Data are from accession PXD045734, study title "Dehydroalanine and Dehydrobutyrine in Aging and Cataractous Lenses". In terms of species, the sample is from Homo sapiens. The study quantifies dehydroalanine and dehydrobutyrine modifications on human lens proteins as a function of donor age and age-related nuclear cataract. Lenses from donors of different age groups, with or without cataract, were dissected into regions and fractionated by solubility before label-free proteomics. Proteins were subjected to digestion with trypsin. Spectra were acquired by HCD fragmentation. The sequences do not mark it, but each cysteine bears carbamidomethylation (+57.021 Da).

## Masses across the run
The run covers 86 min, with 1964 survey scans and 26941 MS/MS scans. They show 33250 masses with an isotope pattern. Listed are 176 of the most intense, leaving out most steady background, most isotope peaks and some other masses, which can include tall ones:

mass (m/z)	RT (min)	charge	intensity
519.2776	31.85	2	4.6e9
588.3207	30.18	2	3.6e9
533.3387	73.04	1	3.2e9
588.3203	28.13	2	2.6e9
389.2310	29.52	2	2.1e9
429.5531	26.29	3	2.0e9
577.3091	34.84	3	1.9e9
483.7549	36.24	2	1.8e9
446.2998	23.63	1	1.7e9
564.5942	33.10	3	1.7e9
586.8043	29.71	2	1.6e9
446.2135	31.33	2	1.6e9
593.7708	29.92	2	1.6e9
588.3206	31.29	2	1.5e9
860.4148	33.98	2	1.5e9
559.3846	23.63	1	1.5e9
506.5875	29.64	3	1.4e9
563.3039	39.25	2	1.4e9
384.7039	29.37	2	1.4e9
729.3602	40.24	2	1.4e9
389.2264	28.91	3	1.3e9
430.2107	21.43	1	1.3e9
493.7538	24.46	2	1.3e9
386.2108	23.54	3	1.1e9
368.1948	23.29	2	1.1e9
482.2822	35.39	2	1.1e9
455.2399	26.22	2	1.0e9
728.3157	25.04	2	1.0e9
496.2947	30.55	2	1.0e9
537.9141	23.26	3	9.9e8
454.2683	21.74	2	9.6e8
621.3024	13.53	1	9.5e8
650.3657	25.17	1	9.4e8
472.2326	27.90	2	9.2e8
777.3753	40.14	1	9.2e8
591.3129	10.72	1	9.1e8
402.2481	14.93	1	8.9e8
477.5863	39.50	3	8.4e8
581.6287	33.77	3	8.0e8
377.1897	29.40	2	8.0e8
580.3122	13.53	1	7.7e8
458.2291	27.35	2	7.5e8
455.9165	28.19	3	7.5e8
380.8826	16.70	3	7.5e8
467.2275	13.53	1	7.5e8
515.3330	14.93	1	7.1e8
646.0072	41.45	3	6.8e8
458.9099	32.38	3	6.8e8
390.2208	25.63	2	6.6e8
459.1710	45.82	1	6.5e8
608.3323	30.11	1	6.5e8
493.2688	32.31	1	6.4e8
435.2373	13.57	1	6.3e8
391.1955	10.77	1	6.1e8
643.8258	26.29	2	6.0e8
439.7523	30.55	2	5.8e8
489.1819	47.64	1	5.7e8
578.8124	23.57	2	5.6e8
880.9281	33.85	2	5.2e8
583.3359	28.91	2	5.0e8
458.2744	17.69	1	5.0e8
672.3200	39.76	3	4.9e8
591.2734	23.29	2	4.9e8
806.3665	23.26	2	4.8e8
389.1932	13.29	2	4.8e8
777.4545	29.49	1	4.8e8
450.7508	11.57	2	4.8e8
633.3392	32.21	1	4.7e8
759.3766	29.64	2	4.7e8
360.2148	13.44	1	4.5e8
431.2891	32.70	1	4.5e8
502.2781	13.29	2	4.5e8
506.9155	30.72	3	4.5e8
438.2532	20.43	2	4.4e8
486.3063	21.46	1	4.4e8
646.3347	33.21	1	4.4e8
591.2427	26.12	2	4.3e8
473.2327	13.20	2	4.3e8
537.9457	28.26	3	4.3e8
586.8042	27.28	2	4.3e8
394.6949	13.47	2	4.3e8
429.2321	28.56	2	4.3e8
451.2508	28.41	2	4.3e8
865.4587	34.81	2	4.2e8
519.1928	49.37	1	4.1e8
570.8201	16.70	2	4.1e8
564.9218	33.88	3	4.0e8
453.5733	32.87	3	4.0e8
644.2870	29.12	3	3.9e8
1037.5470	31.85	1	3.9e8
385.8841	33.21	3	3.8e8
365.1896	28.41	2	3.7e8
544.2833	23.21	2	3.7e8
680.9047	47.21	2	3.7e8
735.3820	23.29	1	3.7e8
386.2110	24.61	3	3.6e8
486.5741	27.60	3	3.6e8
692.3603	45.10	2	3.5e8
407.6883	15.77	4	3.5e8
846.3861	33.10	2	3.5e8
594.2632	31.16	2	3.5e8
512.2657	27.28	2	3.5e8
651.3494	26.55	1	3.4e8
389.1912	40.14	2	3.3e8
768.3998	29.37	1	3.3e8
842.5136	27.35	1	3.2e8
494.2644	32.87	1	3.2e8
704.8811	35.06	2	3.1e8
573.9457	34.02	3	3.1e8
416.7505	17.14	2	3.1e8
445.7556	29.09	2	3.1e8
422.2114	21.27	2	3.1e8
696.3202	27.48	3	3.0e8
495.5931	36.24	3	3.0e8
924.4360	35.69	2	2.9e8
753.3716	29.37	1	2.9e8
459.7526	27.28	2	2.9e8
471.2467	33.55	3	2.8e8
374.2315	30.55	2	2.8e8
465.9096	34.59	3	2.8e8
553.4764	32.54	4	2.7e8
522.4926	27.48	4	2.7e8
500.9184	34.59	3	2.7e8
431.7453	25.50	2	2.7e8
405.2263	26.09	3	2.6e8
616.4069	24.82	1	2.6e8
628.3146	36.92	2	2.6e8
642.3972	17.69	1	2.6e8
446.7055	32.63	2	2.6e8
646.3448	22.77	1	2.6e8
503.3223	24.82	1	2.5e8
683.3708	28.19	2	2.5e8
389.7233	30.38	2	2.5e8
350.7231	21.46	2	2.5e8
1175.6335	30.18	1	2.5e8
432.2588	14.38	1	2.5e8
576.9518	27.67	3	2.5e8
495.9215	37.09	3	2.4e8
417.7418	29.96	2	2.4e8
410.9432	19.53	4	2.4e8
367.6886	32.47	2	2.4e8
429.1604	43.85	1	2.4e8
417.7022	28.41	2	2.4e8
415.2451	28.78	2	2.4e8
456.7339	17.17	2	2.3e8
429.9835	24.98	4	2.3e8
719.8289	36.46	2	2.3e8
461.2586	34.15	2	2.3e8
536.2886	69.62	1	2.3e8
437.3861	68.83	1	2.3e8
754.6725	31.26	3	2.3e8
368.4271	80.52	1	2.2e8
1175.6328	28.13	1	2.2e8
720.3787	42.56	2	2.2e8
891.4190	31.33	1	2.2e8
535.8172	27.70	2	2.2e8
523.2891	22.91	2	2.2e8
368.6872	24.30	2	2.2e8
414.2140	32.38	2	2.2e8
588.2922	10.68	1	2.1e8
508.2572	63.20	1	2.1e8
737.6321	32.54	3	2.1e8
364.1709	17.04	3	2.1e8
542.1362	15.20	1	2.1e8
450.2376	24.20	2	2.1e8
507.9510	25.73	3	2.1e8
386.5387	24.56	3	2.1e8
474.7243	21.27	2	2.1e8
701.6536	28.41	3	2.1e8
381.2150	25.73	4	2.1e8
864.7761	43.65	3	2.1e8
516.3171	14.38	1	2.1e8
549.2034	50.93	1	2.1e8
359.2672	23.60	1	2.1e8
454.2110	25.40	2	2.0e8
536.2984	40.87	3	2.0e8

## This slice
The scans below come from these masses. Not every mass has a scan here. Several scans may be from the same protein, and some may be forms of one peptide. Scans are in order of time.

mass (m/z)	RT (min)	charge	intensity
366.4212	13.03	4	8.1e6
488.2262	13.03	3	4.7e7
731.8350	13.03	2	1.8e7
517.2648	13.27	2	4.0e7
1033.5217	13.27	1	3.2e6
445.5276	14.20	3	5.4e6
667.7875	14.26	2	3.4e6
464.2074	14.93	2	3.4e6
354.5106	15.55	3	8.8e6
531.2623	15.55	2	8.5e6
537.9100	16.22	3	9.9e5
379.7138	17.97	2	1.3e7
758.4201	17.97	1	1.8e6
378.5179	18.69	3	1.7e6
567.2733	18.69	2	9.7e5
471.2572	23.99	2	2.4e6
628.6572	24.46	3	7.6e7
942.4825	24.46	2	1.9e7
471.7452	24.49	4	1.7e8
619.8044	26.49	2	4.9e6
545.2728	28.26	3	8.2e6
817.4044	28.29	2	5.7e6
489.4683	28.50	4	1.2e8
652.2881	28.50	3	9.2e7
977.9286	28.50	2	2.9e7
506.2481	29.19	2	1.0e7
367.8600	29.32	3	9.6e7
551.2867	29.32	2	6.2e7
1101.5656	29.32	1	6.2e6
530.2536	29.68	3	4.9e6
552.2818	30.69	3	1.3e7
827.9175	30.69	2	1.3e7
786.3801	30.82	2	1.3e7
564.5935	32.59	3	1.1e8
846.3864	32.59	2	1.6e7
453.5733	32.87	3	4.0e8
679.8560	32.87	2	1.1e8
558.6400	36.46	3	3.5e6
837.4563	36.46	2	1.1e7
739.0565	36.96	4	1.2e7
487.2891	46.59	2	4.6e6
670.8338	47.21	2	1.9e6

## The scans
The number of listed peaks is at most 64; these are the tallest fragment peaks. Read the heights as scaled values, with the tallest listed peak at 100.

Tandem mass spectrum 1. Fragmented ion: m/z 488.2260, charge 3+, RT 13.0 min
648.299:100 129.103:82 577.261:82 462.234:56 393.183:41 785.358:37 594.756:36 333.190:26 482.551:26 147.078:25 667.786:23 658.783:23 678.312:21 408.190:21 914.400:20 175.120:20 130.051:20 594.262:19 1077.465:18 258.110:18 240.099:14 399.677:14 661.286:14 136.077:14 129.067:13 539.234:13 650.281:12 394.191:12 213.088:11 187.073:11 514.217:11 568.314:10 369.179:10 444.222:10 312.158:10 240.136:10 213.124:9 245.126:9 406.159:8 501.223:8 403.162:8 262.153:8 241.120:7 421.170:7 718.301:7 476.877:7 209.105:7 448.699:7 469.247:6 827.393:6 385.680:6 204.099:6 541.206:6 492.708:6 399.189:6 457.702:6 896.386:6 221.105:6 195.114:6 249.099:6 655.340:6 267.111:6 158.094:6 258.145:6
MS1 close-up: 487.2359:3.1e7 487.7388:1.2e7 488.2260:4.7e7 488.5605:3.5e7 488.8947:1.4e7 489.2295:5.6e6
Fragment matches: y1 +R (175.12) | y2 +S (262.15) | y3 +A (333.19) | y4 +E (462.23) | y5 +D (577.26) | y6 +A (648.30) | y7 +H (785.36) | y7++ (393.18) | y8 +E (914.40) | y8++ (457.70) | y9 +Y (1077.47) | y9++ (539.23) | y11++ +EQ (667.79) | b2 +KE (258.15) | b5 +QYE (678.31) | b6++ +H (408.19) | b8++ +AD (501.22) | y1-NH3 (158.09) | y2-NH3 (245.13) | y4-H2O (444.22) | y8-H2O (896.39) | y8-H2O++ (448.70) | y10-H2O++ (594.26) | y10-NH3++ (594.76) | y11-H2O++ (658.78) | b2-H2O (240.14) | b2-NH3 (241.12) | b3-NH3 (369.18) | b5-NH3 (661.29) | b6-H2O++ (399.19) | b6-NH3++ (399.68) | b8-NH3++ (492.71) | prec-NH3+++ (482.55) | int(AD) (187.07) | int(HA) (209.11) | int(EQ-H2O) (240.10) | int(EH-H2O) (249.10) | int(EQ) (258.11) | int(EH) (267.11) | immonium Y (136.08)
Match: KEQYEHADEASR (prob. 0.99)
From: Filensin (BFSP1, Q12934)

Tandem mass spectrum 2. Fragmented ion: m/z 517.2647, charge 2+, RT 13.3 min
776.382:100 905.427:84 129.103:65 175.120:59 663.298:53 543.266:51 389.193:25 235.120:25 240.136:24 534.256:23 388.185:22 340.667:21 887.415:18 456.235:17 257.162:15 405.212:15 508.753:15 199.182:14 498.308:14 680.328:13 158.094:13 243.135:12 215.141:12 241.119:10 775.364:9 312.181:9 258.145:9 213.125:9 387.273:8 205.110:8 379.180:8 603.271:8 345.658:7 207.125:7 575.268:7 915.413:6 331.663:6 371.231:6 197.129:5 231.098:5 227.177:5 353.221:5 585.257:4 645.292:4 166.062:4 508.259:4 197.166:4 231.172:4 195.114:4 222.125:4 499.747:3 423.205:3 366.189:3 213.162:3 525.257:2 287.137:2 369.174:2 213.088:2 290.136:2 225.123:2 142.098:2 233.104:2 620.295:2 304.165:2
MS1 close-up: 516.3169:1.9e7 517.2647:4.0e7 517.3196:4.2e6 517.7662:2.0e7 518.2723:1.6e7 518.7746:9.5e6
Fragment matches: y1 +R (175.12) | y2 +E (304.17) | y3 +T (405.21) | y4 +E (534.26) | y5 +E (663.30) | y6 +I (776.38) | y7 +E (905.43) | b2 +KE (258.15) | b3 +I (371.23) | y1-NH3 (158.09) | y2-NH3 (287.14) | y3-NH3 (388.19) | y5-H2O (645.29) | y7-H2O (887.42) | b2-H2O (240.14) | b2-NH3 (241.12) | b3-H2O (353.22) | prec-H2O++ (508.26) | prec-NH3++ (508.75) | int(ET-H2O) (213.09) | int(EI-CO) (215.14) | int(EI-H2O) (225.12) | int(ET) (231.10) | int(EI) (243.14)
Match: KEIEETER (prob. 0.99)
From: Filensin (BFSP1, Q12934)

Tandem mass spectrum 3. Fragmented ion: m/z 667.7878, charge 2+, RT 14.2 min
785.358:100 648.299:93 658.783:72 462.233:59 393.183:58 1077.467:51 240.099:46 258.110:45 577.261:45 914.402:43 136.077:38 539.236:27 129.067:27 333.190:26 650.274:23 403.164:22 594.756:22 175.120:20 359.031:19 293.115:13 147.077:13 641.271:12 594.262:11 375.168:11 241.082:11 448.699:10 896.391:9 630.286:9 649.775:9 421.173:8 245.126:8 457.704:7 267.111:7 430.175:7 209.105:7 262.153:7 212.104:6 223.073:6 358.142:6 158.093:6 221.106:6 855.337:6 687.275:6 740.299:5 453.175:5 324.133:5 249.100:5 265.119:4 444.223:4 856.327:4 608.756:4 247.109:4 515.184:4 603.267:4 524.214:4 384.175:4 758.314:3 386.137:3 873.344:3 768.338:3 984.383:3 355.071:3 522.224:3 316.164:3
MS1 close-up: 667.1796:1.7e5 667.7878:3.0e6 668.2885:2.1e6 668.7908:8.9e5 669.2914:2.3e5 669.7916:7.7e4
Relative to scan 1, the neutral mass is about 128.10 Da lighter. Shared peaks include scan 1's y5, y6, y7, y7++, y8, y8++, y9 and y9++.
Fragment matches: y1 +R (175.12) | y2 +S (262.15) | y3 +A (333.19) | y4 +E (462.23) | y5 +D (577.26) | y6 +A (648.30) | y7 +H (785.36) | y7++ (393.18) | y8 +E (914.40) | y8++ (457.70) | y9 +Y (1077.47) | y9++ (539.24) | y10++ +Q (603.27) | b2 +EQ (258.11) | b3 +Y (421.17) | b5 +EH (687.28) | b6 +A (758.31) | b7 +D (873.34) | y1-NH3 (158.09) | y2-NH3 (245.13) | y3-NH3 (316.16) | y4-H2O (444.22) | y6-H2O (630.29) | y7-NH3 (768.34) | y7-H2O++ (384.18) | y8-H2O (896.39) | y8-H2O++ (448.70) | y10-H2O++ (594.26) | y10-NH3++ (594.76) | b2-H2O (240.10) | b2-NH3 (241.08) | b3-H2O (403.16) | b6-H2O (740.30) | b7-H2O (855.34) | b8-H2O (984.38) | prec-H2O++ (658.78) | int(HA) (209.11) | int(EH-H2O) (249.10) | int(YE-CO) (265.12) | int(EH) (267.11) | int(YE) (293.12) | int(HAD) (324.13) | int(YEH) (430.18) | int(EHAD) (453.18) | immonium Y (136.08)
Match: EQYEHADEASR (prob. 0.99)
From: Filensin (BFSP1, Q12934)

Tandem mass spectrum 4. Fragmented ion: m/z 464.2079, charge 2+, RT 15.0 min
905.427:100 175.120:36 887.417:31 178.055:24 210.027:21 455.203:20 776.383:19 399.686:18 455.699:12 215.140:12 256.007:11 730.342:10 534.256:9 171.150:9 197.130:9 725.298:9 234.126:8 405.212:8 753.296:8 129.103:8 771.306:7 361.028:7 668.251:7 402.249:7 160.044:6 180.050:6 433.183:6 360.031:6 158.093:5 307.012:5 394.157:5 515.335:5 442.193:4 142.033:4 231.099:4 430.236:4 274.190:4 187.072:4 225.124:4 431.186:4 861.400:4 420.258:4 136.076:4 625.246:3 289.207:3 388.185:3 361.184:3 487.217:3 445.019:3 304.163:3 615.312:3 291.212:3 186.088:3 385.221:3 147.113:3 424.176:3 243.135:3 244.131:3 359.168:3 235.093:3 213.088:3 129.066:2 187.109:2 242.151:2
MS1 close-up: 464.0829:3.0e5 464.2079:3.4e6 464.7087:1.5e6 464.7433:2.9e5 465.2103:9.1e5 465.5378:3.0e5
Against scan 2, this peptide measures about 106.11 Da lighter. Shared peaks include scan 2's y1, y2, y3 and y4.
Fragment matches: y1 +R (175.12) | y2 +E (304.16) | y3 +T (405.21) | y4 +E (534.26) | y6++ +IE(na) (399.69) | b2 +EI (243.14) | b3 +E(na) (394.16) | b6 +ETE (753.30) | y1-NH3 (158.09) | y3-NH3 (388.19) | y5-NH3 (668.25) | b2-H2O (225.12) | a2 (215.14) | a6 (725.30) | prec-H2O++ (455.20) | prec-NH3++ (455.70)
Match: EIEETER plus a sodium ion in place of a proton (+21.982 Da), site not determined (prob. 0.90)
From: Filensin (BFSP1, Q12934)

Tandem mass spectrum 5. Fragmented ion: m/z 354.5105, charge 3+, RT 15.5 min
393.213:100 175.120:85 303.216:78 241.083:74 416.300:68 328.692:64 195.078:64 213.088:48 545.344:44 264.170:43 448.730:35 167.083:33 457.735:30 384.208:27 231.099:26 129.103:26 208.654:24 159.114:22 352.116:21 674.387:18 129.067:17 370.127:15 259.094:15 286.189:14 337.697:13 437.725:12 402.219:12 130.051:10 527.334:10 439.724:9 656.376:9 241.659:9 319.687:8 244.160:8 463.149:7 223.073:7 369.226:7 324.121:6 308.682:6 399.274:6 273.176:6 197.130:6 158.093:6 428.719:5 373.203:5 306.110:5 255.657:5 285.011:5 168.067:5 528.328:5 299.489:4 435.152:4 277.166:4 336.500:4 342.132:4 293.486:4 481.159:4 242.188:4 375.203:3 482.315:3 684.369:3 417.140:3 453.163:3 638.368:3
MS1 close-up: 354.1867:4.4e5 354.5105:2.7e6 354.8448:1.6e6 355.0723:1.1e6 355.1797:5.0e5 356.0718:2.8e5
Fragment matches: y1 +R (175.12) | y2 +K (303.22) | y3 +L (416.30) | y3++ (208.65) | y4 +E (545.34) | y4++ (273.18) | y5 +E (674.39) | y5++ (337.70) | y6++ +E (402.22) | b2 +EE (259.09) | y1-NH3 (158.09) | y2-NH3 (286.19) | y3-NH3 (399.27) | y4-H2O (527.33) | y4-H2O++ (264.17) | y5-H2O (656.38) | y5-H2O++ (328.69) | y6-H2O++ (393.21) | y7-H2O++ (457.74) | b2-H2O (241.08) | b3-H2O (370.13) | a2 (231.10) | int(LK) (242.19)
Match: EEEEELKR (prob. 0.99)
From: Bargin (BARGIN, Q6ZT62) (or a close relative)

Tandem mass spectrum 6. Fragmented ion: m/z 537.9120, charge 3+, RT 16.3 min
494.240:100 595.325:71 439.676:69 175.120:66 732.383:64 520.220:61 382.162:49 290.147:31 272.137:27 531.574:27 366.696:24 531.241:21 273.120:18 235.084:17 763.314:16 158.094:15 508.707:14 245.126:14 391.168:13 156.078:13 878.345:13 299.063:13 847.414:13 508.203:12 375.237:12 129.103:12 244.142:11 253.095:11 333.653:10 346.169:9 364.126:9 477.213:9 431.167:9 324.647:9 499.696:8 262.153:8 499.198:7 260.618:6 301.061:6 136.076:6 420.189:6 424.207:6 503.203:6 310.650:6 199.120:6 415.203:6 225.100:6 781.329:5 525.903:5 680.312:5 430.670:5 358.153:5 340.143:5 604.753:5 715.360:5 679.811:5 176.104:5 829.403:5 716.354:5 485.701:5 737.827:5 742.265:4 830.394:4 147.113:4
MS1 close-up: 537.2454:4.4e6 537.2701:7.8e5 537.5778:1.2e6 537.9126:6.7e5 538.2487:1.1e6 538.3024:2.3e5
Fragment matches: none
Match: no reliable match

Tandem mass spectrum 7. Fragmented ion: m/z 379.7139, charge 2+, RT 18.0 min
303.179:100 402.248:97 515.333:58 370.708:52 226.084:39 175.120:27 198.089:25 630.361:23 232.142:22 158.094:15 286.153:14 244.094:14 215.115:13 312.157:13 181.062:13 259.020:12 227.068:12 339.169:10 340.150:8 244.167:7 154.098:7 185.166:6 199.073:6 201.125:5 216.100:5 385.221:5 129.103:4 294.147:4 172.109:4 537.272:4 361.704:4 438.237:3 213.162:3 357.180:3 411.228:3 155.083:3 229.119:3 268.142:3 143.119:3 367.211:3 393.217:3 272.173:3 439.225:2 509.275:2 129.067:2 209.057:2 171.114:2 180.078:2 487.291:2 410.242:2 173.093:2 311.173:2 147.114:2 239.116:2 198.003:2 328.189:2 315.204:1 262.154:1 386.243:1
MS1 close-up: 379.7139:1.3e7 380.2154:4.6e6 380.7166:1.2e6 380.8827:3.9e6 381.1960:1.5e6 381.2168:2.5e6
Fragment matches: y1 +R (175.12) | y2 +G (232.14) | y3 +A (303.18) | y4 +V (402.25) | y5 +I (515.33) | y6 +D (630.36) | b2 +QD (244.09) | b3 +I (357.18) | y1-NH3 (158.09) | y2-NH3 (215.12) | y3-NH3 (286.15) | y4-NH3 (385.22) | b2-H2O (226.08) | b2-NH3 (227.07) | b3-H2O (339.17) | b3-NH3 (340.15) | b4-H2O (438.24) | b4-NH3 (439.23) | b5-H2O (509.28) | a2 (216.10) | prec-H2O++ (370.71) | int(AG) (129.07) | int(VA-CO) (143.12) | int(VA) (171.11) | int(IV-CO) (185.17) | int(DI-CO) (201.13) | int(IV) (213.16) | int(DI) (229.12) | int(DIV) (328.19)
Match: QDIVAGR (prob. 0.99)
From: Protein 4.1 (EPB41, P11171)

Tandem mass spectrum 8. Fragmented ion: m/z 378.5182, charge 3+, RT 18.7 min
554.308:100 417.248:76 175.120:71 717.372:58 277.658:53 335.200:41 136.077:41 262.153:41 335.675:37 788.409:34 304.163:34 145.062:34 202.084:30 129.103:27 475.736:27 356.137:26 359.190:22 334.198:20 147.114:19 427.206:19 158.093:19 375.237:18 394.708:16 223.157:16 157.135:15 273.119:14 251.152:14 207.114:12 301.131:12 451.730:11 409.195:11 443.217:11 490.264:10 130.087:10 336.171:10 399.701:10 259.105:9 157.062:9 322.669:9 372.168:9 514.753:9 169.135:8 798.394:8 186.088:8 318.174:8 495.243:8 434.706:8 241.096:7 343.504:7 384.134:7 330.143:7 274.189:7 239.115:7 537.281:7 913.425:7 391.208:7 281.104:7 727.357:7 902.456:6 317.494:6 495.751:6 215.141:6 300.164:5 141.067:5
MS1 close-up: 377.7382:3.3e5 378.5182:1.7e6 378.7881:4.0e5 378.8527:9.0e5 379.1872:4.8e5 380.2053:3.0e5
Fragment matches: y1 +R (175.12) | y2 +E (304.16) | y3 +I (417.25) | y4 +H (554.31) | y4++ (277.66) | y5 +Y (717.37) | y5++ (359.19) | y6 +A (788.41) | y6++ (394.71) | y7 +N (902.46) | y7++ (451.73) | y8++ +S (495.24) | b2 +SG (145.06) | y1-NH3 (158.09) | y4-NH3 (537.28) | y7-NH3++ (443.22) | y9-H2O++ (514.75) | int(NA) (186.09) | int(SN) (202.08) | int(HI-CO) (223.16) | int(GSN-H2O) (241.10) | int(HI) (251.15) | int(GSN) (259.11) | int(SNA) (273.12) | int(YH) (301.13) | int(GSNA) (330.14) | int(AYH) (372.17) | immonium Y (136.08)
Match: SGSNAYHIER (prob. 0.99)
From: Beta-crystallin A3 (CRYBA1, P05813)

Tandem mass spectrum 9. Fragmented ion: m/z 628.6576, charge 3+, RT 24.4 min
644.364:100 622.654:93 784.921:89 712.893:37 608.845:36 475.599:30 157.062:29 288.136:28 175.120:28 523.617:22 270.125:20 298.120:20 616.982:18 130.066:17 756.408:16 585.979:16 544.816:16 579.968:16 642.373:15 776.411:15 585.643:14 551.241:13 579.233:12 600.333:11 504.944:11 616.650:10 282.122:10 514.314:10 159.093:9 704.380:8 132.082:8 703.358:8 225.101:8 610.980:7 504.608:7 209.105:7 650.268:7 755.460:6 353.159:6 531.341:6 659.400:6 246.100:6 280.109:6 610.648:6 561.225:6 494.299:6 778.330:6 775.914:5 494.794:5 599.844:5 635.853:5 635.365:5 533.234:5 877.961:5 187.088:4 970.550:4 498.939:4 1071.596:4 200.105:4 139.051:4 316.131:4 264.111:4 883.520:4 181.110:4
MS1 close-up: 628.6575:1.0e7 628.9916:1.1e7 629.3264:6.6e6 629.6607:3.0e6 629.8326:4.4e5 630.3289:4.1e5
Fragment matches: y1 +R (175.12) | y4 +SIR (531.34) | y5 +Q (659.40) | y9++ (544.82) | y10++ +Q (608.85) | y11++ +A (644.36) | y12++ +H (712.89) | y13++ +S (756.41) | y13+++ (504.61) | y14++ +G (784.92) | y14+++ (523.62) | y15++ +W (877.96) | y15+++ (585.64) | b2 +EW (316.13) | y4-NH3 (514.31) | y5-NH3 (642.37) | y6-NH3 (755.46) | y7-NH3 (883.52) | y8-NH3 (970.55) | y9-NH3 (1071.60) | y10-H2O++ (599.84) | y10-NH3++ (600.33) | y11-H2O++ (635.37) | y11-NH3++ (635.85) | y12-NH3++ (704.38) | y14-H2O++ (775.91) | y14-NH3++ (776.41) | b2-H2O (298.12) | b5-H2O (579.23) | b6-H2O (650.27) | b7-H2O (778.33) | a2 (288.14) | prec-H2O+++ (622.65) | int(HA-CO) (181.11) | int(AQ) (200.11) | int(HA) (209.11) | int(SH) (225.10) | int(GSH-H2O) (264.11) | int(GSH) (282.12) | int(GSHA) (353.16) | immonium W (159.09) | y13+++ M+1 (504.94) | y15+++ M+1 (585.98)
Match: EWGSHAQTSQIQSIRR (prob. 0.99)
From: Beta-crystallin A3 (CRYBA1, P05813)

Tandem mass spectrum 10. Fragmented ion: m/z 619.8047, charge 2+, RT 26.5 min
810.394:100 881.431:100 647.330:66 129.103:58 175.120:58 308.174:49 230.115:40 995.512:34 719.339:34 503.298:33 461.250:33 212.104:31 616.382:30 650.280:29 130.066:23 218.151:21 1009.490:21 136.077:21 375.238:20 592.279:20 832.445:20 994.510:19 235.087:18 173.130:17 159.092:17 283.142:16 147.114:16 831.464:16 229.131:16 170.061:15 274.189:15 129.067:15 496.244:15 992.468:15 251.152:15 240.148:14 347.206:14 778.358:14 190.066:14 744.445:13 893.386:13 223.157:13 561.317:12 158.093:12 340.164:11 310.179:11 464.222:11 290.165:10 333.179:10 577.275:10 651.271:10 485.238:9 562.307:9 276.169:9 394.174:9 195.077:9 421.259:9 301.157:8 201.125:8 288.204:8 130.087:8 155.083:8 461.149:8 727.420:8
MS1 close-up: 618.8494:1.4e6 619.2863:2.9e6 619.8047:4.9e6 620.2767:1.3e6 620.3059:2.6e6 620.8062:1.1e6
Fragment matches: y1 +R (175.12) | y2 +T (276.17) | y3 +A (347.21) | y4 +N (461.25) | y5 +W (647.33) | y6 +Y (810.39) | y7 +A (881.43) | y8 +Q (1009.49) | b2 +GA (129.07) | b3 +T (230.12) | b6 +QAY (592.28) | b7 +W (778.36) | y1-NH3 (158.09) | y8-NH3 (992.47) | y8-H2O++ (496.24) | b3-H2O (212.10) | b4-H2O (340.16) | immonium Y (136.08) | immonium W (159.09)
Match: GATQAYWNATR (prob. 0.99)
From: a variant or close relative of Lens fiber membrane intrinsic protein (LIM2, P55344)

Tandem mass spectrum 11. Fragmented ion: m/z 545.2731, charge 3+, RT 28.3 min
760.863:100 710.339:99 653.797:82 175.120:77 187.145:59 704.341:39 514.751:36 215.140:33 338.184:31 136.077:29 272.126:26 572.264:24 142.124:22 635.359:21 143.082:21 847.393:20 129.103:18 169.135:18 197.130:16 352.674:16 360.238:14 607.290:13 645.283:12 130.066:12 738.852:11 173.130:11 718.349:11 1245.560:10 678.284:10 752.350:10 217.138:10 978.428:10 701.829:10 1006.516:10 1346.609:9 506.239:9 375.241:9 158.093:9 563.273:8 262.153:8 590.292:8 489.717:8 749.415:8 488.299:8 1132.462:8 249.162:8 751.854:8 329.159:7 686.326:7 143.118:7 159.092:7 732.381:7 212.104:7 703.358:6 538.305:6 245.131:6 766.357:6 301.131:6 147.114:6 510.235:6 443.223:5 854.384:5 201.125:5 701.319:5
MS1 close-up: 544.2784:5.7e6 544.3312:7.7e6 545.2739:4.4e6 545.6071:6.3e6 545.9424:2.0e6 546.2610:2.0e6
Fragment matches: y1 +R (175.12) | y3 +GK (360.24) | y4 +Q (488.30) | y6 +NF (749.42) | y8 +QE (1006.52) | y9++ +D(na) (572.26) | y10++ +Y (653.80) | y11++ +I (710.34) | y12++ +T (760.86) | b2 +IT (215.14) | y1-NH3 (158.09) | y6-NH3 (732.38) | y10-NH3++ (645.28) | y11-NH3++ (701.83) | y12-H2O++ (751.85) | y12-NH3++ (752.35) | b2-H2O (197.13) | a2 (187.15) | immonium Y (136.08)
Match: ITIYDQENFQGKR with a sodium ion in place of a proton (+21.982 Da); the site is not settled (prob. 0.90)
From: Beta-crystallin A3 (CRYBA1, P05813)

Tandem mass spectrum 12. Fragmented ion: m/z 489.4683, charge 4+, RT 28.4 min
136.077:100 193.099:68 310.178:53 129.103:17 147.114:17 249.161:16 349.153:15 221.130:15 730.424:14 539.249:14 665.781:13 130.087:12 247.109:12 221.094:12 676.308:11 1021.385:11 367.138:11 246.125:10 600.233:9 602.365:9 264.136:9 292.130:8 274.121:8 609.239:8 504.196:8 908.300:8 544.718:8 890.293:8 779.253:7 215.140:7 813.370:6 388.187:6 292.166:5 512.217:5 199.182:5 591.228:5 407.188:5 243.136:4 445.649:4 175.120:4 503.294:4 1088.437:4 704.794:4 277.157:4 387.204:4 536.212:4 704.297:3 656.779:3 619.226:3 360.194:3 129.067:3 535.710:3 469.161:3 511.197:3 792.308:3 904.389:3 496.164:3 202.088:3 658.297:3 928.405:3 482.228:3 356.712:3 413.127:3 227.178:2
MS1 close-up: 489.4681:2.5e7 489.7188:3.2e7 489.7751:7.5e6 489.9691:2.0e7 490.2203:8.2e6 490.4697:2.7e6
Fragment matches: y1 +K (147.11) | y2 +Y (310.18) | y4 +GD (482.23) | y5 +G (539.25) | y6 +H (676.31) | y7 +H (813.37) | y7++ (407.19) | y8 +D (928.41) | y9 +C (1088.44) | y9++ (544.72) | y10++ +E (609.24) | y11++ +L (665.78) | b2 +GY (221.09) | b3 +Q (349.15) | b4 +Y (512.22) | y1-H2O (129.10) | y1-NH3 (130.09) | y2-H2O (292.17) | y6-H2O (658.30) | y9-H2O++ (535.71) | y10-H2O++ (600.23) | y11-H2O++ (656.78) | a2 (193.10) | int(IL-CO) (199.18) | int(LE-CO) (215.14) | int(IL) (227.18) | int(LE) (243.14) | int(YI-CO) (249.16) | int(YQ-CO) (264.14) | int(YI) (277.16) | int(YQ) (292.13) | int(HGGD) (367.14) | int(CDH) (413.13) | immonium Y (136.08) | y9-H2O++ M+1 (536.21)
Match: GYQYILECDHHGGDYK (prob. 0.99)
From: Beta-crystallin A3 (CRYBA1, P05813)

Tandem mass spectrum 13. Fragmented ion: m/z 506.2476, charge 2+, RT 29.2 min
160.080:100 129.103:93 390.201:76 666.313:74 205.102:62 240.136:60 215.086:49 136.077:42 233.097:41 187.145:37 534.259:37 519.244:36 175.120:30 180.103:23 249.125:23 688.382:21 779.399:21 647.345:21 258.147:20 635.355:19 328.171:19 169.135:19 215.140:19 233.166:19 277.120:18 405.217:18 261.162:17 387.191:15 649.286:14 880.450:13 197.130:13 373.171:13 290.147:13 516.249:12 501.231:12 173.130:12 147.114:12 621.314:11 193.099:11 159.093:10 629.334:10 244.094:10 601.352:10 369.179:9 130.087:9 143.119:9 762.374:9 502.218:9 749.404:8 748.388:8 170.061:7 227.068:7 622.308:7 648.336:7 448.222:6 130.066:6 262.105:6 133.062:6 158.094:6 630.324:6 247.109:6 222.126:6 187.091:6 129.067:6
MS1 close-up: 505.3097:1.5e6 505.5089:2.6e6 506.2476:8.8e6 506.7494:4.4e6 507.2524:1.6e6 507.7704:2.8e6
Fragment matches: y1 +N (133.06) | y2 +E (262.11) | y3 +K (390.20) | y4 +E (519.24) | y5 +F (666.31) | y6 +I (779.40) | y7 +T (880.45) | b2 +MT (233.10) | y2-H2O (244.09) | y3-NH3 (373.17) | y4-H2O (501.23) | y4-NH3 (502.22) | y5-NH3 (649.29) | y6-NH3 (762.37) | b2-H2O (215.09) | b3-H2O (328.17) | a2 (205.10) | int(EKE-H2O) (369.18) | int(EKE) (387.19) | int(FEK) (405.22) | int(FEKE) (534.26)
Match: MTIFEKEN (prob. 0.99)
From: Beta-crystallin A3 (CRYBA1, P05813)

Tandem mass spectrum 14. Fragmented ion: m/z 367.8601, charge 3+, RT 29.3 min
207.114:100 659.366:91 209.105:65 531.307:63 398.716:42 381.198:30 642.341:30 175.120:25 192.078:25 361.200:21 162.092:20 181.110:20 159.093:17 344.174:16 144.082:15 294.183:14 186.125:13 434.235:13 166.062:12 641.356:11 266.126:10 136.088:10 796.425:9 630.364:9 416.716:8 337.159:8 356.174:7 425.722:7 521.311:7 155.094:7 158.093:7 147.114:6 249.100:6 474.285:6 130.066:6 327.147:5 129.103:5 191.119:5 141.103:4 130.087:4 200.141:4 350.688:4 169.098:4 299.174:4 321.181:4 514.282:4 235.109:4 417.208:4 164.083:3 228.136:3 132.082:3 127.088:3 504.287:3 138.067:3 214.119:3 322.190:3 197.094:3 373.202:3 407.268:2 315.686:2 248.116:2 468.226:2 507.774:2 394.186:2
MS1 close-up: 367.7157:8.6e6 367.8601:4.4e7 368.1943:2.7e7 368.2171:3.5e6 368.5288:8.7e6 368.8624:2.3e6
Fragment matches: y1 +R (175.12) | y2 +W (361.20) | y3 +L (474.29) | y4 +G (531.31) | y5 +Q (659.37) | y6 +H (796.43) | y6++ (398.72) | y7++ +A (434.24) | y8++ +F (507.77) | b2 +SF (235.11) | y1-NH3 (158.09) | y2-NH3 (344.17) | y4-NH3 (514.28) | y5-NH3 (642.34) | y7-NH3++ (425.72) | a2 (207.11) | int(AH-CO) (181.11) | int(AH) (209.11) | int(HQ) (266.13) | int(QGL) (299.17) | int(FAH) (356.17) | int(AHQG) (394.19) | immonium W (159.09)
Match: SFAHQGLWR (prob. 0.99)
From: Lens fiber membrane intrinsic protein (LIM2, P55344)

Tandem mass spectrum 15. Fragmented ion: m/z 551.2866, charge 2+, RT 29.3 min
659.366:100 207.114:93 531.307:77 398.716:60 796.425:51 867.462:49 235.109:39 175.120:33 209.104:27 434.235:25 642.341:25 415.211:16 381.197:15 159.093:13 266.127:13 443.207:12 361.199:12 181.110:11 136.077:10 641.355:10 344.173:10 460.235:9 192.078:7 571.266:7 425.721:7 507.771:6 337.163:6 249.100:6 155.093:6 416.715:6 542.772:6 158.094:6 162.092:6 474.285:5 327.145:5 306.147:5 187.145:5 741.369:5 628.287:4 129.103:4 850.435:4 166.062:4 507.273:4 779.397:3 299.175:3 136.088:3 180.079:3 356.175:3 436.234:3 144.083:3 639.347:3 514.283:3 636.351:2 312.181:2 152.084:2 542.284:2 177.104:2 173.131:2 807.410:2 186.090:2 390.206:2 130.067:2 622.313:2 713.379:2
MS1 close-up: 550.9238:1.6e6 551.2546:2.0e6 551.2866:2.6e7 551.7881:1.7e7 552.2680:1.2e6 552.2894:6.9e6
Same neutral mass as scan 14, at another charge and at about the same time. Shared peaks include that scan's y2, y3, y4, y5, y6, y6++, y7++ and y8++.
Fragment matches: y1 +R (175.12) | y2 +W (361.20) | y3 +L (474.29) | y4 +G (531.31) | y5 +Q (659.37) | y6 +H (796.43) | y6++ (398.72) | y7 +A (867.46) | y7++ (434.24) | y8++ +F (507.77) | b2 +SF (235.11) | b3 +A (306.15) | b4 +H (443.21) | b5 +Q (571.27) | b6 +G (628.29) | b7 +L (741.37) | y1-NH3 (158.09) | y2-NH3 (344.17) | y4-NH3 (514.28) | y5-NH3 (642.34) | y6-NH3 (779.40) | y6-NH3++ (390.21) | y7-NH3 (850.44) | y7-NH3++ (425.72) | a2 (207.11) | a4 (415.21) | a7 (713.38) | prec-H2O++ (542.28) | prec-NH3++ (542.77) | int(AH-CO) (181.11) | int(QG) (186.09) | int(AH) (209.10) | int(HQ) (266.13) | int(QGL) (299.18) | int(AHQ) (337.16) | int(FAH) (356.18) | int(HQGL) (436.23) | immonium W (159.09)
Match: SFAHQGLWR (prob. 0.99)
From: Lens fiber membrane intrinsic protein (LIM2, P55344)

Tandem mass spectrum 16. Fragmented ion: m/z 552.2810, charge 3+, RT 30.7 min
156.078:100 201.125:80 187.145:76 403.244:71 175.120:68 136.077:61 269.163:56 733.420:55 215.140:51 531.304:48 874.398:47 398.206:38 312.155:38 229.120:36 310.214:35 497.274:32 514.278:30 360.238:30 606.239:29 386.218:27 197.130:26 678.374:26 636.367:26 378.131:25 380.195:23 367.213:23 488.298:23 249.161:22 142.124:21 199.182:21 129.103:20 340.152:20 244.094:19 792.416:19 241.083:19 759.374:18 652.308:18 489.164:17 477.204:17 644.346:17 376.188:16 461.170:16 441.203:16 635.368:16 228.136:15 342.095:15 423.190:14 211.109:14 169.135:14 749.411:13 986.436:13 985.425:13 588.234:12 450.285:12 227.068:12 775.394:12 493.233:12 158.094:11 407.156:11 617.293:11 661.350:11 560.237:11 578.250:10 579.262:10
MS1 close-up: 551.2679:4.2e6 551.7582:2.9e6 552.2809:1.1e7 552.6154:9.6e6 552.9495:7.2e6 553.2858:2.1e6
Fragment matches: y1 +R (175.12) | y3 +GK(carb) (403.24) | y4 +Q (531.30) | y5 +F (678.37) | y6 +N (792.42) | b2 +IT (215.14) | y1-NH3 (158.09) | y3-NH3 (386.22) | y4-NH3 (514.28) | y5-NH3 (661.35) | y6-NH3 (775.39) | b2-H2O (197.13) | b3-H2O (310.21) | a2 (187.15) | int(YDQ) (407.16) | int(TIYD) (493.23) | immonium Y (136.08)
Match: ITIYDQENFQGK(carb)R (prob. 0.90)
From: Beta-crystallin A3 (CRYBA1, P05813)

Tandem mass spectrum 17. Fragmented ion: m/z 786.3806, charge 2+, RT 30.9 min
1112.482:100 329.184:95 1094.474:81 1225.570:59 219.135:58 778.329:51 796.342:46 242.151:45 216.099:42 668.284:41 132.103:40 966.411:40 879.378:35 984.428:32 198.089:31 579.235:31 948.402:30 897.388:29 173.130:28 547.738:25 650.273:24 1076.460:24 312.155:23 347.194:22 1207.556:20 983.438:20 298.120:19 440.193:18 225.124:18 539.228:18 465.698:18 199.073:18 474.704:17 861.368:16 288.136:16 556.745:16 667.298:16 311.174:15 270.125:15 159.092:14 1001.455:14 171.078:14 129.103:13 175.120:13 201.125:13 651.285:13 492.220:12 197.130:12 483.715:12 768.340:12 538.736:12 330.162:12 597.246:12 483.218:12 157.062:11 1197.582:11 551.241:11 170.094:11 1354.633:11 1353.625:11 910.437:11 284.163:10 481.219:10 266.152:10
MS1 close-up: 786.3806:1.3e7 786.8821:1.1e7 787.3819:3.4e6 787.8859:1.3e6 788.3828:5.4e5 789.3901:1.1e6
Fragment matches: y1 +I (132.10) | y2 +S (219.14) | y3 +Q (347.19) | b5 (597.25) | b6 +A (668.28) | b7 +Q (796.34) | b8 +T (897.39) | b9 +S (984.43) | b10 +Q (1112.48) | b10++ (556.75) | b11 +I (1225.57) | b12 +Q (1353.63) | y2-H2O (201.13) | y3-H2O (329.18) | b2-H2O (298.12) | b5-H2O (579.24) | b6-H2O (650.27) | b7-H2O (778.33) | b8-H2O (879.38) | b8-H2O++ (440.19) | b9-H2O (966.41) | b9-H2O++ (483.72) | b10-H2O (1094.47) | b10-H2O++ (547.74) | b11-H2O (1207.56) | a2 (288.14) | int(SQ-H2O) (198.09) | int(SQ) (216.10) | int(QI) (242.15) | immonium W (159.09) | b12 M+1 (1354.63)
Match: EWGSHAQTSQIQSI (prob. 0.99)
From: Beta-crystallin A3 (CRYBA1, P05813)

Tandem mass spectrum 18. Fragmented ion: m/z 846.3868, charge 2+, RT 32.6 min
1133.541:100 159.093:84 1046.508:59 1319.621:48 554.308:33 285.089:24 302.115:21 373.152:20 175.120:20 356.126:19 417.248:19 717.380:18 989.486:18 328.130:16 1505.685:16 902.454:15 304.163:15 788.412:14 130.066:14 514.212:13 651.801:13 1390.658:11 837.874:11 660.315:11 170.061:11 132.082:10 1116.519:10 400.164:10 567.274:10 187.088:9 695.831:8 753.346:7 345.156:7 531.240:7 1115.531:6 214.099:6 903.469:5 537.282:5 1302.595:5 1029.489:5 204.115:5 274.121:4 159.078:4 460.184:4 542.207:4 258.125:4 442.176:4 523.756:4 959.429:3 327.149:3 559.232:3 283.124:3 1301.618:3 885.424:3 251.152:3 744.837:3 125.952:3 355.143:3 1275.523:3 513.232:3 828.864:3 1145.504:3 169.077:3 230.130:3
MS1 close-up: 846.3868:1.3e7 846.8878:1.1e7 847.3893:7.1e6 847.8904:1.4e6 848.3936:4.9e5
Against scan 8, the neutral mass is about 558.23 Da heavier. The peaks in common include scan 8's y1, y2, y3, y4, y6 and y7.
Fragment matches: y1 +R (175.12) | y2 +E (304.16) | y3 +I (417.25) | y4 +H (554.31) | y6 +AY (788.41) | y7 +N (902.45) | y8 +S (989.49) | y9 +G (1046.51) | y9++ (523.76) | y10 +S (1133.54) | y10++ (567.27) | y11 +W (1319.62) | y11++ (660.32) | y12 +A (1390.66) | y12++ (695.83) | y13 +D (1505.69) | y13++ (753.35) | b2 +WD (302.12) | b3 +A (373.15) | b4 +W (559.23) | b11 (1275.52) | y4-NH3 (537.28) | y7-NH3 (885.42) | y9-NH3 (1029.49) | y10-H2O (1115.53) | y10-NH3 (1116.52) | y11-H2O (1301.62) | y11-NH3 (1302.60) | y11-NH3++ (651.80) | y13-NH3++ (744.84) | b3-H2O (355.14) | a2 (274.12) | a3 (345.16) | a4 (531.24) | prec-NH3++ (837.87) | int(AW-CO) (230.13) | int(HI) (251.15) | int(AW) (258.13) | int(DAWS) (460.18) | immonium W (159.09)
Match: WDAWSGSNAYHIER (prob. 0.99)
From: Beta-crystallin A3 (CRYBA1, P05813)

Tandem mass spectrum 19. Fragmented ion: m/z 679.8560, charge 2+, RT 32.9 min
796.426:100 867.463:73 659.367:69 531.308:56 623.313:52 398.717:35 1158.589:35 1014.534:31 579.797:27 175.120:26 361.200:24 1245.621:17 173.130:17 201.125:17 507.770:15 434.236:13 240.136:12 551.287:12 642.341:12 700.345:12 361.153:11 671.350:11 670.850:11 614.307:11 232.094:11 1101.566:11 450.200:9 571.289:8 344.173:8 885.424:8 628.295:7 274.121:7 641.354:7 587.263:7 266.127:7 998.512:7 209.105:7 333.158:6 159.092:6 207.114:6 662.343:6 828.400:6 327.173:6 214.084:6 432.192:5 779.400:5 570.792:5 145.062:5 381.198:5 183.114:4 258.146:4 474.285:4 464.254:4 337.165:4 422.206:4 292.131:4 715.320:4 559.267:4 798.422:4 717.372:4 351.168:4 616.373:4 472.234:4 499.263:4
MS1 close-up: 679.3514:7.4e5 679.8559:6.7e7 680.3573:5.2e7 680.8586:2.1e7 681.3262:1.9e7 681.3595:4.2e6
Relative to scan 15, this peptide measures about 257.14 Da heavier. The peaks in common include that scan's y3, y4, y5, y6, y6++, y7, y7++ and y8++. Moved by the same mass: that scan's b4 to 700.35 (b7 here), b5 to 828.40 (b8 here), b6 to 885.42 (b9 here), b7 to 998.51 (b10 here).
Fragment matches: y1 +R (175.12) | y2 +W (361.20) | y3 +L (474.29) | y4 +G (531.31) | y5 +Q (659.37) | y6 +H (796.43) | y6++ (398.72) | y7 +A (867.46) | y7++ (434.24) | y8 +F (1014.53) | y8++ (507.77) | y9 +S (1101.57) | y9++ (551.29) | y10 +G (1158.59) | y10++ (579.80) | y11 +S (1245.62) | y11++ (623.31) | b2 +LS (201.13) | b3 +G (258.15) | b7 (700.35) | b8 +Q (828.40) | b9 +G (885.42) | b10 +L (998.51) | y2-NH3 (344.17) | y5-NH3 (642.34) | y6-NH3 (779.40) | y10-H2O++ (570.79) | y10-NH3++ (571.29) | y11-H2O++ (614.31) | b2-H2O (183.11) | b3-H2O (240.14) | a2 (173.13) | prec-H2O++ (670.85) | int(SG) (145.06) | int(AH) (209.11) | int(SGS-H2O) (214.08) | int(SGS) (232.09) | int(HQ) (266.13) | int(GSF-H2O) (274.12) | int(GSF) (292.13) | int(AHQ) (337.17) | immonium W (159.09) | prec-H2O++ M+1 (671.35)
Match: LSGSFAHQGLWR (prob. 0.99)
From: Lens fiber membrane intrinsic protein (LIM2, P55344)

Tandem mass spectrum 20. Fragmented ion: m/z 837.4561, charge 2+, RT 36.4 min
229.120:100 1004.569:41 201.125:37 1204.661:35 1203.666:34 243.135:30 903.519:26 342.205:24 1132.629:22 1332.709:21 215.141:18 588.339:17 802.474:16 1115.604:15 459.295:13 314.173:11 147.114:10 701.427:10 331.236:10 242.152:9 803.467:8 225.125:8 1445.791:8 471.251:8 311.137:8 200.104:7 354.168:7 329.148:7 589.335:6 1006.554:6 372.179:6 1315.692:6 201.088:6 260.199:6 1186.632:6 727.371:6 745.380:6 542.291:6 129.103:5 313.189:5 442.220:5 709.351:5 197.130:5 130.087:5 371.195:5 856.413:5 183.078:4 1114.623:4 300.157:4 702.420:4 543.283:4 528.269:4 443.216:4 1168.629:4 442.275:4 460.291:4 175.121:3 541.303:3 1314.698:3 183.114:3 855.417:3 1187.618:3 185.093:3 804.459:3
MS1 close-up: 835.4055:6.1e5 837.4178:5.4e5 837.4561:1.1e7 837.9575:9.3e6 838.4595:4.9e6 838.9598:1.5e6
Fragment matches: y1 +K (147.11) | y2 +I (260.20) | y3 +A (331.24) | y4 +Q (459.30) | y5 +E (588.34) | y6 +L (701.43) | y7 +T (802.47) | y8 +T (903.52) | y9 +T (1004.57) | y10 +Q (1132.63) | y11 +A (1203.67) | y12 +Q(deam) (1332.71) | y13 +L (1445.79) | b2 +VE (229.12) | b3 +L (342.21) | b4 +Q(deam) (471.25) | b5 +A (542.29) | y1-H2O (129.10) | y1-NH3 (130.09) | y10-H2O (1114.62) | y10-NH3 (1115.60) | y11-NH3 (1186.63) | y12-H2O (1314.70) | y12-NH3 (1315.69) | b8-NH3 (855.42) | a2 (201.13) | int(TL-H2O) (197.13) | int(AQ) (200.10) | int(Q(deam)A) (201.09) | int(TL) (215.14) | int(EL-H2O) (225.13) | int(EL) (243.14) | int(QAI) (313.19) | int(LQ(deam)A) (314.17) | int(Q(deam)AQ) (329.15) | int(ELQ(deam)-H2O) (354.17) | int(LEQ) (371.20) | int(ELQ(deam)) (372.18) | int(ELQ(deam)A) (443.22) | y11 M+1 (1204.66)
Match: VELQ(deam)AQTTTLEQAIK (prob. 0.99)
From: Filensin (BFSP1, Q12934)

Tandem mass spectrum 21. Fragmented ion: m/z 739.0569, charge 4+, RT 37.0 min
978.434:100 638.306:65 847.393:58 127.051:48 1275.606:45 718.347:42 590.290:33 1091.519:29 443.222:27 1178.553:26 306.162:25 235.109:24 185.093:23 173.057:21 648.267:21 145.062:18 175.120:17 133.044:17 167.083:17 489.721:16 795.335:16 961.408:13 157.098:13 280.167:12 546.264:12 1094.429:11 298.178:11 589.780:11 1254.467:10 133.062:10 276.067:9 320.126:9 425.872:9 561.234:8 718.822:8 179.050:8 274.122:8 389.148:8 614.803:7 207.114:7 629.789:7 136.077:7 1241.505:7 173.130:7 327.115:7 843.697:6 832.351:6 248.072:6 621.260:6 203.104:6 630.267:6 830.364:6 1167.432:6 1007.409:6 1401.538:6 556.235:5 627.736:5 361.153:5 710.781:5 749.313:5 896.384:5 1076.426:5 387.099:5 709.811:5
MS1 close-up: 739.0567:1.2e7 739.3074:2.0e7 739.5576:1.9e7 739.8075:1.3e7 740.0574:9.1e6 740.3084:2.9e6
Fragment matches: none
Match: no peptide assigned

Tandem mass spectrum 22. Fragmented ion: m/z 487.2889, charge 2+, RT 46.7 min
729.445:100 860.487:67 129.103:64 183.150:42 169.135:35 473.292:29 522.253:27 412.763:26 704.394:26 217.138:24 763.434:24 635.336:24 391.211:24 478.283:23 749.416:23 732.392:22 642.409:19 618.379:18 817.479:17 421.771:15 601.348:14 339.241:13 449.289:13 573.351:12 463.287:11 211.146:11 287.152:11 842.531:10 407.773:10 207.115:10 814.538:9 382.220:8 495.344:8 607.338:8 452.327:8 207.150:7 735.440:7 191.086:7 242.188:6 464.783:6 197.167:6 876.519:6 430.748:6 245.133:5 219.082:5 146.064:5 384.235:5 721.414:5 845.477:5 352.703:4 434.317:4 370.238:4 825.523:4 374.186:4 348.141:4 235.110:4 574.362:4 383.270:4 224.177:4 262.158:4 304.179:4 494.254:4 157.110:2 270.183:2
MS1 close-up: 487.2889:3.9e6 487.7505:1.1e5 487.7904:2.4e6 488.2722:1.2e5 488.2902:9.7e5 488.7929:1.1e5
Fragment matches: y4 (391.21) | y5 +M (522.25) | y6 +L (635.34) | y7 +P (732.39) | y8 +L (845.48) | b2 +KL (242.19) | b3 +P (339.24) | b4 +L (452.33) | b2-H2O (224.18) | b4-H2O (434.32) | prec-H2O++ (478.28)
Match: KLPLMALST (prob. 0.85)
From: Bargin (BARGIN, Q6ZT62) (or a close relative)

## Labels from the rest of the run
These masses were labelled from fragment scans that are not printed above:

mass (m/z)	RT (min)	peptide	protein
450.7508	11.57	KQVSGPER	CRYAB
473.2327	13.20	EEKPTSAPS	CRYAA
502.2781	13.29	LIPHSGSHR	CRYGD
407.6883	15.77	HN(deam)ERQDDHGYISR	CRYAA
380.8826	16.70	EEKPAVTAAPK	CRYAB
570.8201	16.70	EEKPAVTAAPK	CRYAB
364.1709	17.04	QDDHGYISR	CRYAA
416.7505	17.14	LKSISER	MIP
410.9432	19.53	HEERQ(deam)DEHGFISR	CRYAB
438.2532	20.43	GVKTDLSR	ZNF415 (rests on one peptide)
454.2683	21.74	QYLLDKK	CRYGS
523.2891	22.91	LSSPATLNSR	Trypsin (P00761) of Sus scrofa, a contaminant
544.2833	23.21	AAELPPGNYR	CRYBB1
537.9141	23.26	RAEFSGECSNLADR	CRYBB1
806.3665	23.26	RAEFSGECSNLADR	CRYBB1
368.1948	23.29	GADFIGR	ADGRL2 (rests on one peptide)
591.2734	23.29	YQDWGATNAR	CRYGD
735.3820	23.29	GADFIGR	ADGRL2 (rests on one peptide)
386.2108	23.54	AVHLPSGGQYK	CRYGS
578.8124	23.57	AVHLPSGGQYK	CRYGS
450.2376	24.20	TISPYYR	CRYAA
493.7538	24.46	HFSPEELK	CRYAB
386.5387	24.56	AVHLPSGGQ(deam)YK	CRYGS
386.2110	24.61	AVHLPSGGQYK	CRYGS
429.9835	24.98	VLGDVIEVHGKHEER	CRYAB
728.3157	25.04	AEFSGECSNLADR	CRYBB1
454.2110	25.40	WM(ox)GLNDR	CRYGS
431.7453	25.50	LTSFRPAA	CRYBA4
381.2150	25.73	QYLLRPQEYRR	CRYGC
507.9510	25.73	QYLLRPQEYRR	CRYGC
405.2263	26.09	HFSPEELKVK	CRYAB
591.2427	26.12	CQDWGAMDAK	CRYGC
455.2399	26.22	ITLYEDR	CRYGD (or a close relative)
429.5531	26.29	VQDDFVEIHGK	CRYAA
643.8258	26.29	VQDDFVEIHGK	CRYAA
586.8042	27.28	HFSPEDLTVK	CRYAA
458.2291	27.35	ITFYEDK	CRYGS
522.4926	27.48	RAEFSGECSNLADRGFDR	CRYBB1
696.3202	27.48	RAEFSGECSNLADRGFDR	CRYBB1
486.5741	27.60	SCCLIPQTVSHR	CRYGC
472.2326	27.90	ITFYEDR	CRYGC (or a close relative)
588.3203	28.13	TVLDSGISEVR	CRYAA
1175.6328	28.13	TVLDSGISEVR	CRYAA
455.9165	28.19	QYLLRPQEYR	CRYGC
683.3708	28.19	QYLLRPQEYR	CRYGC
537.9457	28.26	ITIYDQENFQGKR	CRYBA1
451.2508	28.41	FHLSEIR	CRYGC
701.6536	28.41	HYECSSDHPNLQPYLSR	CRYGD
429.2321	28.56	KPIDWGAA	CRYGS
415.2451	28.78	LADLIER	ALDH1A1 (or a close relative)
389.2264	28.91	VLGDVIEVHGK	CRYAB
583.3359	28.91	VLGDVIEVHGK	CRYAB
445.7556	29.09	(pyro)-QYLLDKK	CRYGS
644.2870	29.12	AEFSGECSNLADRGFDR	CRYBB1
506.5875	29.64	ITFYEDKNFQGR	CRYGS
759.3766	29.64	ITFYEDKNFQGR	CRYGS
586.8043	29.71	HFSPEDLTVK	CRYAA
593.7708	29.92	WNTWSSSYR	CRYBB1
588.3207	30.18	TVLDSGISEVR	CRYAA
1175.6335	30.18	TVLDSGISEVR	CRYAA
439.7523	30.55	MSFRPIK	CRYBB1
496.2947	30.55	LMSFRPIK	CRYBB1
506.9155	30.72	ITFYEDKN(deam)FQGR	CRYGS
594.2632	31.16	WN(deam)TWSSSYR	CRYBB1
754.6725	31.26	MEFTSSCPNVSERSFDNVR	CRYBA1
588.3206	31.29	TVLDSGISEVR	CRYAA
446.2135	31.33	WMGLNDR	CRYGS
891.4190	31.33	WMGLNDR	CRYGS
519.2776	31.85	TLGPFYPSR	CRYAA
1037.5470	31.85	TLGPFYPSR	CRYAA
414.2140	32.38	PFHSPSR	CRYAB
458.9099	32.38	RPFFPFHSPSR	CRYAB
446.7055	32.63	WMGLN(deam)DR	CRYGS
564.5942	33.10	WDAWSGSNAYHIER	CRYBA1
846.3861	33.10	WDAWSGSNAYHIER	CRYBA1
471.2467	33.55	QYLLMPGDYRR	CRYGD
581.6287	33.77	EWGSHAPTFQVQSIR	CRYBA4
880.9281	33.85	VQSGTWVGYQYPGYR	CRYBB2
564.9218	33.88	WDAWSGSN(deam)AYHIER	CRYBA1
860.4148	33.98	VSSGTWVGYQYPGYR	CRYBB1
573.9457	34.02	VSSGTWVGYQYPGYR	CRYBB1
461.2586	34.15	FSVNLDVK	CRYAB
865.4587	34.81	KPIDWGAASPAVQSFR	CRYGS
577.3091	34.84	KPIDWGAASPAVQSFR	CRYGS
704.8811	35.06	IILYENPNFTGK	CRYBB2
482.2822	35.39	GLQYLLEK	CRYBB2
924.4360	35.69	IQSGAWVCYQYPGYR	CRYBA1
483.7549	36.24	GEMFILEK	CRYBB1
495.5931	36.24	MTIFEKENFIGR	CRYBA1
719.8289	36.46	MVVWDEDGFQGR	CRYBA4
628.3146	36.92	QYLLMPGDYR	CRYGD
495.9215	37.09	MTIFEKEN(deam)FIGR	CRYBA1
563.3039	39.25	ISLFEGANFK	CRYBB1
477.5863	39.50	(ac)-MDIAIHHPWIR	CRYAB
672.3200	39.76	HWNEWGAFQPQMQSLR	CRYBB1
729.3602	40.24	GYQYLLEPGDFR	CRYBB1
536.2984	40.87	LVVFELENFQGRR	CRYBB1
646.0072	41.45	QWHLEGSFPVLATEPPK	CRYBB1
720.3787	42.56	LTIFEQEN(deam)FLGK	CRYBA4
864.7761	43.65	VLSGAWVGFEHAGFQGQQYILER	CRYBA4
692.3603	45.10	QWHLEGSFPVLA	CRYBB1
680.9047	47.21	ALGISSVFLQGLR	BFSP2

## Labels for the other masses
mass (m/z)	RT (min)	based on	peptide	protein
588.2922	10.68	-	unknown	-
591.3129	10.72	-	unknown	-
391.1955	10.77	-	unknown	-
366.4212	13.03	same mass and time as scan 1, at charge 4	KEQYEHADEASR	BFSP1
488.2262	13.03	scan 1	KEQYEHADEASR	BFSP1
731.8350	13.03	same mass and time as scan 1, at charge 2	KEQYEHADEASR	BFSP1
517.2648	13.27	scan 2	KEIEETER	BFSP1
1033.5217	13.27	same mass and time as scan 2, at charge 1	KEIEETER	BFSP1
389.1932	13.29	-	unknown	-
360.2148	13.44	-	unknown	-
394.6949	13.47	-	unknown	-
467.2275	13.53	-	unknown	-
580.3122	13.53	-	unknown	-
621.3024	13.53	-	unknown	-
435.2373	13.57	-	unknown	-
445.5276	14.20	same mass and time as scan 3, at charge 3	EQYEHADEASR	BFSP1
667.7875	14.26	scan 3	EQYEHADEASR	BFSP1
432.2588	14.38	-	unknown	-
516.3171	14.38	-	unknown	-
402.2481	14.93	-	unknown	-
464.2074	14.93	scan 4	EIEETER and a sodium ion in place of a proton (+21.982 Da), position not fixed by the fragments	BFSP1
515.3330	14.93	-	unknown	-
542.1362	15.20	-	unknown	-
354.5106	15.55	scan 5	EEEEELKR	BARGIN (or a close relative)
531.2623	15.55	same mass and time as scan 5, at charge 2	EEEEELKR	BARGIN (or a close relative)
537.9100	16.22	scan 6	unknown	-
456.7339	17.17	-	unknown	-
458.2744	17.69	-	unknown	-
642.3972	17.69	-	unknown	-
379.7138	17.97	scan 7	QDIVAGR	EPB41
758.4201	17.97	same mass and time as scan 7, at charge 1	QDIVAGR	EPB41
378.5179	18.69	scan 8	SGSNAYHIER	CRYBA1
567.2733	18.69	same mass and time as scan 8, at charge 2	SGSNAYHIER	CRYBA1
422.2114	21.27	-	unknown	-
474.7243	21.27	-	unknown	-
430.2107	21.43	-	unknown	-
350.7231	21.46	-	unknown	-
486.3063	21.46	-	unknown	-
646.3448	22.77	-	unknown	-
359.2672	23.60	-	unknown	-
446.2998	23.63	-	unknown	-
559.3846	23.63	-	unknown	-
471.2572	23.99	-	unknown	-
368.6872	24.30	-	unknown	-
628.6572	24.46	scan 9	EWGSHAQTSQIQSIRR	CRYBA1
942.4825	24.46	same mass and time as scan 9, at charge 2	EWGSHAQTSQIQSIRR	CRYBA1
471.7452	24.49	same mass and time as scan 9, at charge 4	EWGSHAQTSQIQSIRR	CRYBA1
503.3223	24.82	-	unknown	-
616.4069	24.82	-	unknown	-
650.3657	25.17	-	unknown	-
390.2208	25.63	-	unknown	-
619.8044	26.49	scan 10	GATQAYWNATR	a variant or close relative of LIM2
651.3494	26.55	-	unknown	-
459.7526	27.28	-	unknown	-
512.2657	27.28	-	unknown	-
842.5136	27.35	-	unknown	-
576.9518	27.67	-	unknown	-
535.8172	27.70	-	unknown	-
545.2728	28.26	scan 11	ITIYDQENFQGKR with a sodium ion in place of a proton (+21.982 Da) (unlocalised)	CRYBA1
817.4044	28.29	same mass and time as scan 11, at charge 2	ITIYDQENFQGKR plus a sodium ion in place of a proton (+21.982 Da), site not determined	CRYBA1
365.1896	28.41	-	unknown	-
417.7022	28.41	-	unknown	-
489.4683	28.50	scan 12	GYQYILECDHHGGDYK	CRYBA1
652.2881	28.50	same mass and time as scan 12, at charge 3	GYQYILECDHHGGDYK	CRYBA1
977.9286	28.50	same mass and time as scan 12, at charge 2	GYQYILECDHHGGDYK	CRYBA1
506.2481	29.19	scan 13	MTIFEKEN	CRYBA1
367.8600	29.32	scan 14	SFAHQGLWR	LIM2
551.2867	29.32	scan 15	SFAHQGLWR	LIM2
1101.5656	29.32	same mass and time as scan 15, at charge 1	SFAHQGLWR	LIM2
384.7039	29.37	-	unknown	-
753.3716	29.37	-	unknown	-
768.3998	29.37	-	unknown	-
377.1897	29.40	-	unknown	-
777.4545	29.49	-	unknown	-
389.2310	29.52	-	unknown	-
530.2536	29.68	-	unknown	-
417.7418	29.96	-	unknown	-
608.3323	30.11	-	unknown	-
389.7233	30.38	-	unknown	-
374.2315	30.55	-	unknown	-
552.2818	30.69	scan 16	ITIYDQENFQGK(carb)R	CRYBA1
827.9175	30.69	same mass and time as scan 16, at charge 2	ITIYDQENFQGK(carb)R	CRYBA1
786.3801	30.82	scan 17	EWGSHAQTSQIQSI	CRYBA1
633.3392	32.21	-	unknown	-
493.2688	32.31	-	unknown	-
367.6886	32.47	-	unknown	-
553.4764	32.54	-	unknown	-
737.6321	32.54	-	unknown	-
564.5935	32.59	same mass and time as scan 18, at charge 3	WDAWSGSNAYHIER	CRYBA1
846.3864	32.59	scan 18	WDAWSGSNAYHIER	CRYBA1
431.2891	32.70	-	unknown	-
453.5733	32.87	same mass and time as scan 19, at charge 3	LSGSFAHQGLWR	LIM2
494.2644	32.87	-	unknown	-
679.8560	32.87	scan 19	LSGSFAHQGLWR	LIM2
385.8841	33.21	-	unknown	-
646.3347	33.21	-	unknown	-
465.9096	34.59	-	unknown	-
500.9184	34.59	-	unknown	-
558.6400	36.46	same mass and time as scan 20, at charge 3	VELQ(deam)AQTTTLEQAIK	BFSP1
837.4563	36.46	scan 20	VELQ(deam)AQTTTLEQAIK	BFSP1
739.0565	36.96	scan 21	unknown	-
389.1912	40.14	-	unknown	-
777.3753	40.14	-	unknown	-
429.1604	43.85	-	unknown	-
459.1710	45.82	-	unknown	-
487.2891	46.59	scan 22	KLPLMALST	BARGIN (or a close relative)
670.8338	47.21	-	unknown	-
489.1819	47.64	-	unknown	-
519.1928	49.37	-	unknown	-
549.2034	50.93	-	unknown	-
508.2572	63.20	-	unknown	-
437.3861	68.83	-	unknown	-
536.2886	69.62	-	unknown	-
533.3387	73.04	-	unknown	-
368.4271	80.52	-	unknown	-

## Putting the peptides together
- Scans 1, 2, 3, 4 and 20: 5 peptides of Filensin (BFSP1, Q12934). These scans cover residues 12-23, 240-254 and 276-283 of its 665 residues.
- Scans 5 and 22: 2 peptides of Bargin (BARGIN, Q6ZT62). These scans cover residues 79-87 and 201-208 of its 677 residues. Each could also come from a close relative.
- Scans 8, 9, 11, 12, 13, 16, 17 and 18: 7 peptides of Beta-crystallin A3 (CRYBA1, P05813). These scans cover residues 33-45, 96-109, 126-133, 178-193 and 197-212 of its 215 residues.
- Scans 10, 14, 15 and 19: 3 peptides of Lens fiber membrane intrinsic protein (LIM2, P55344) or of its close relatives.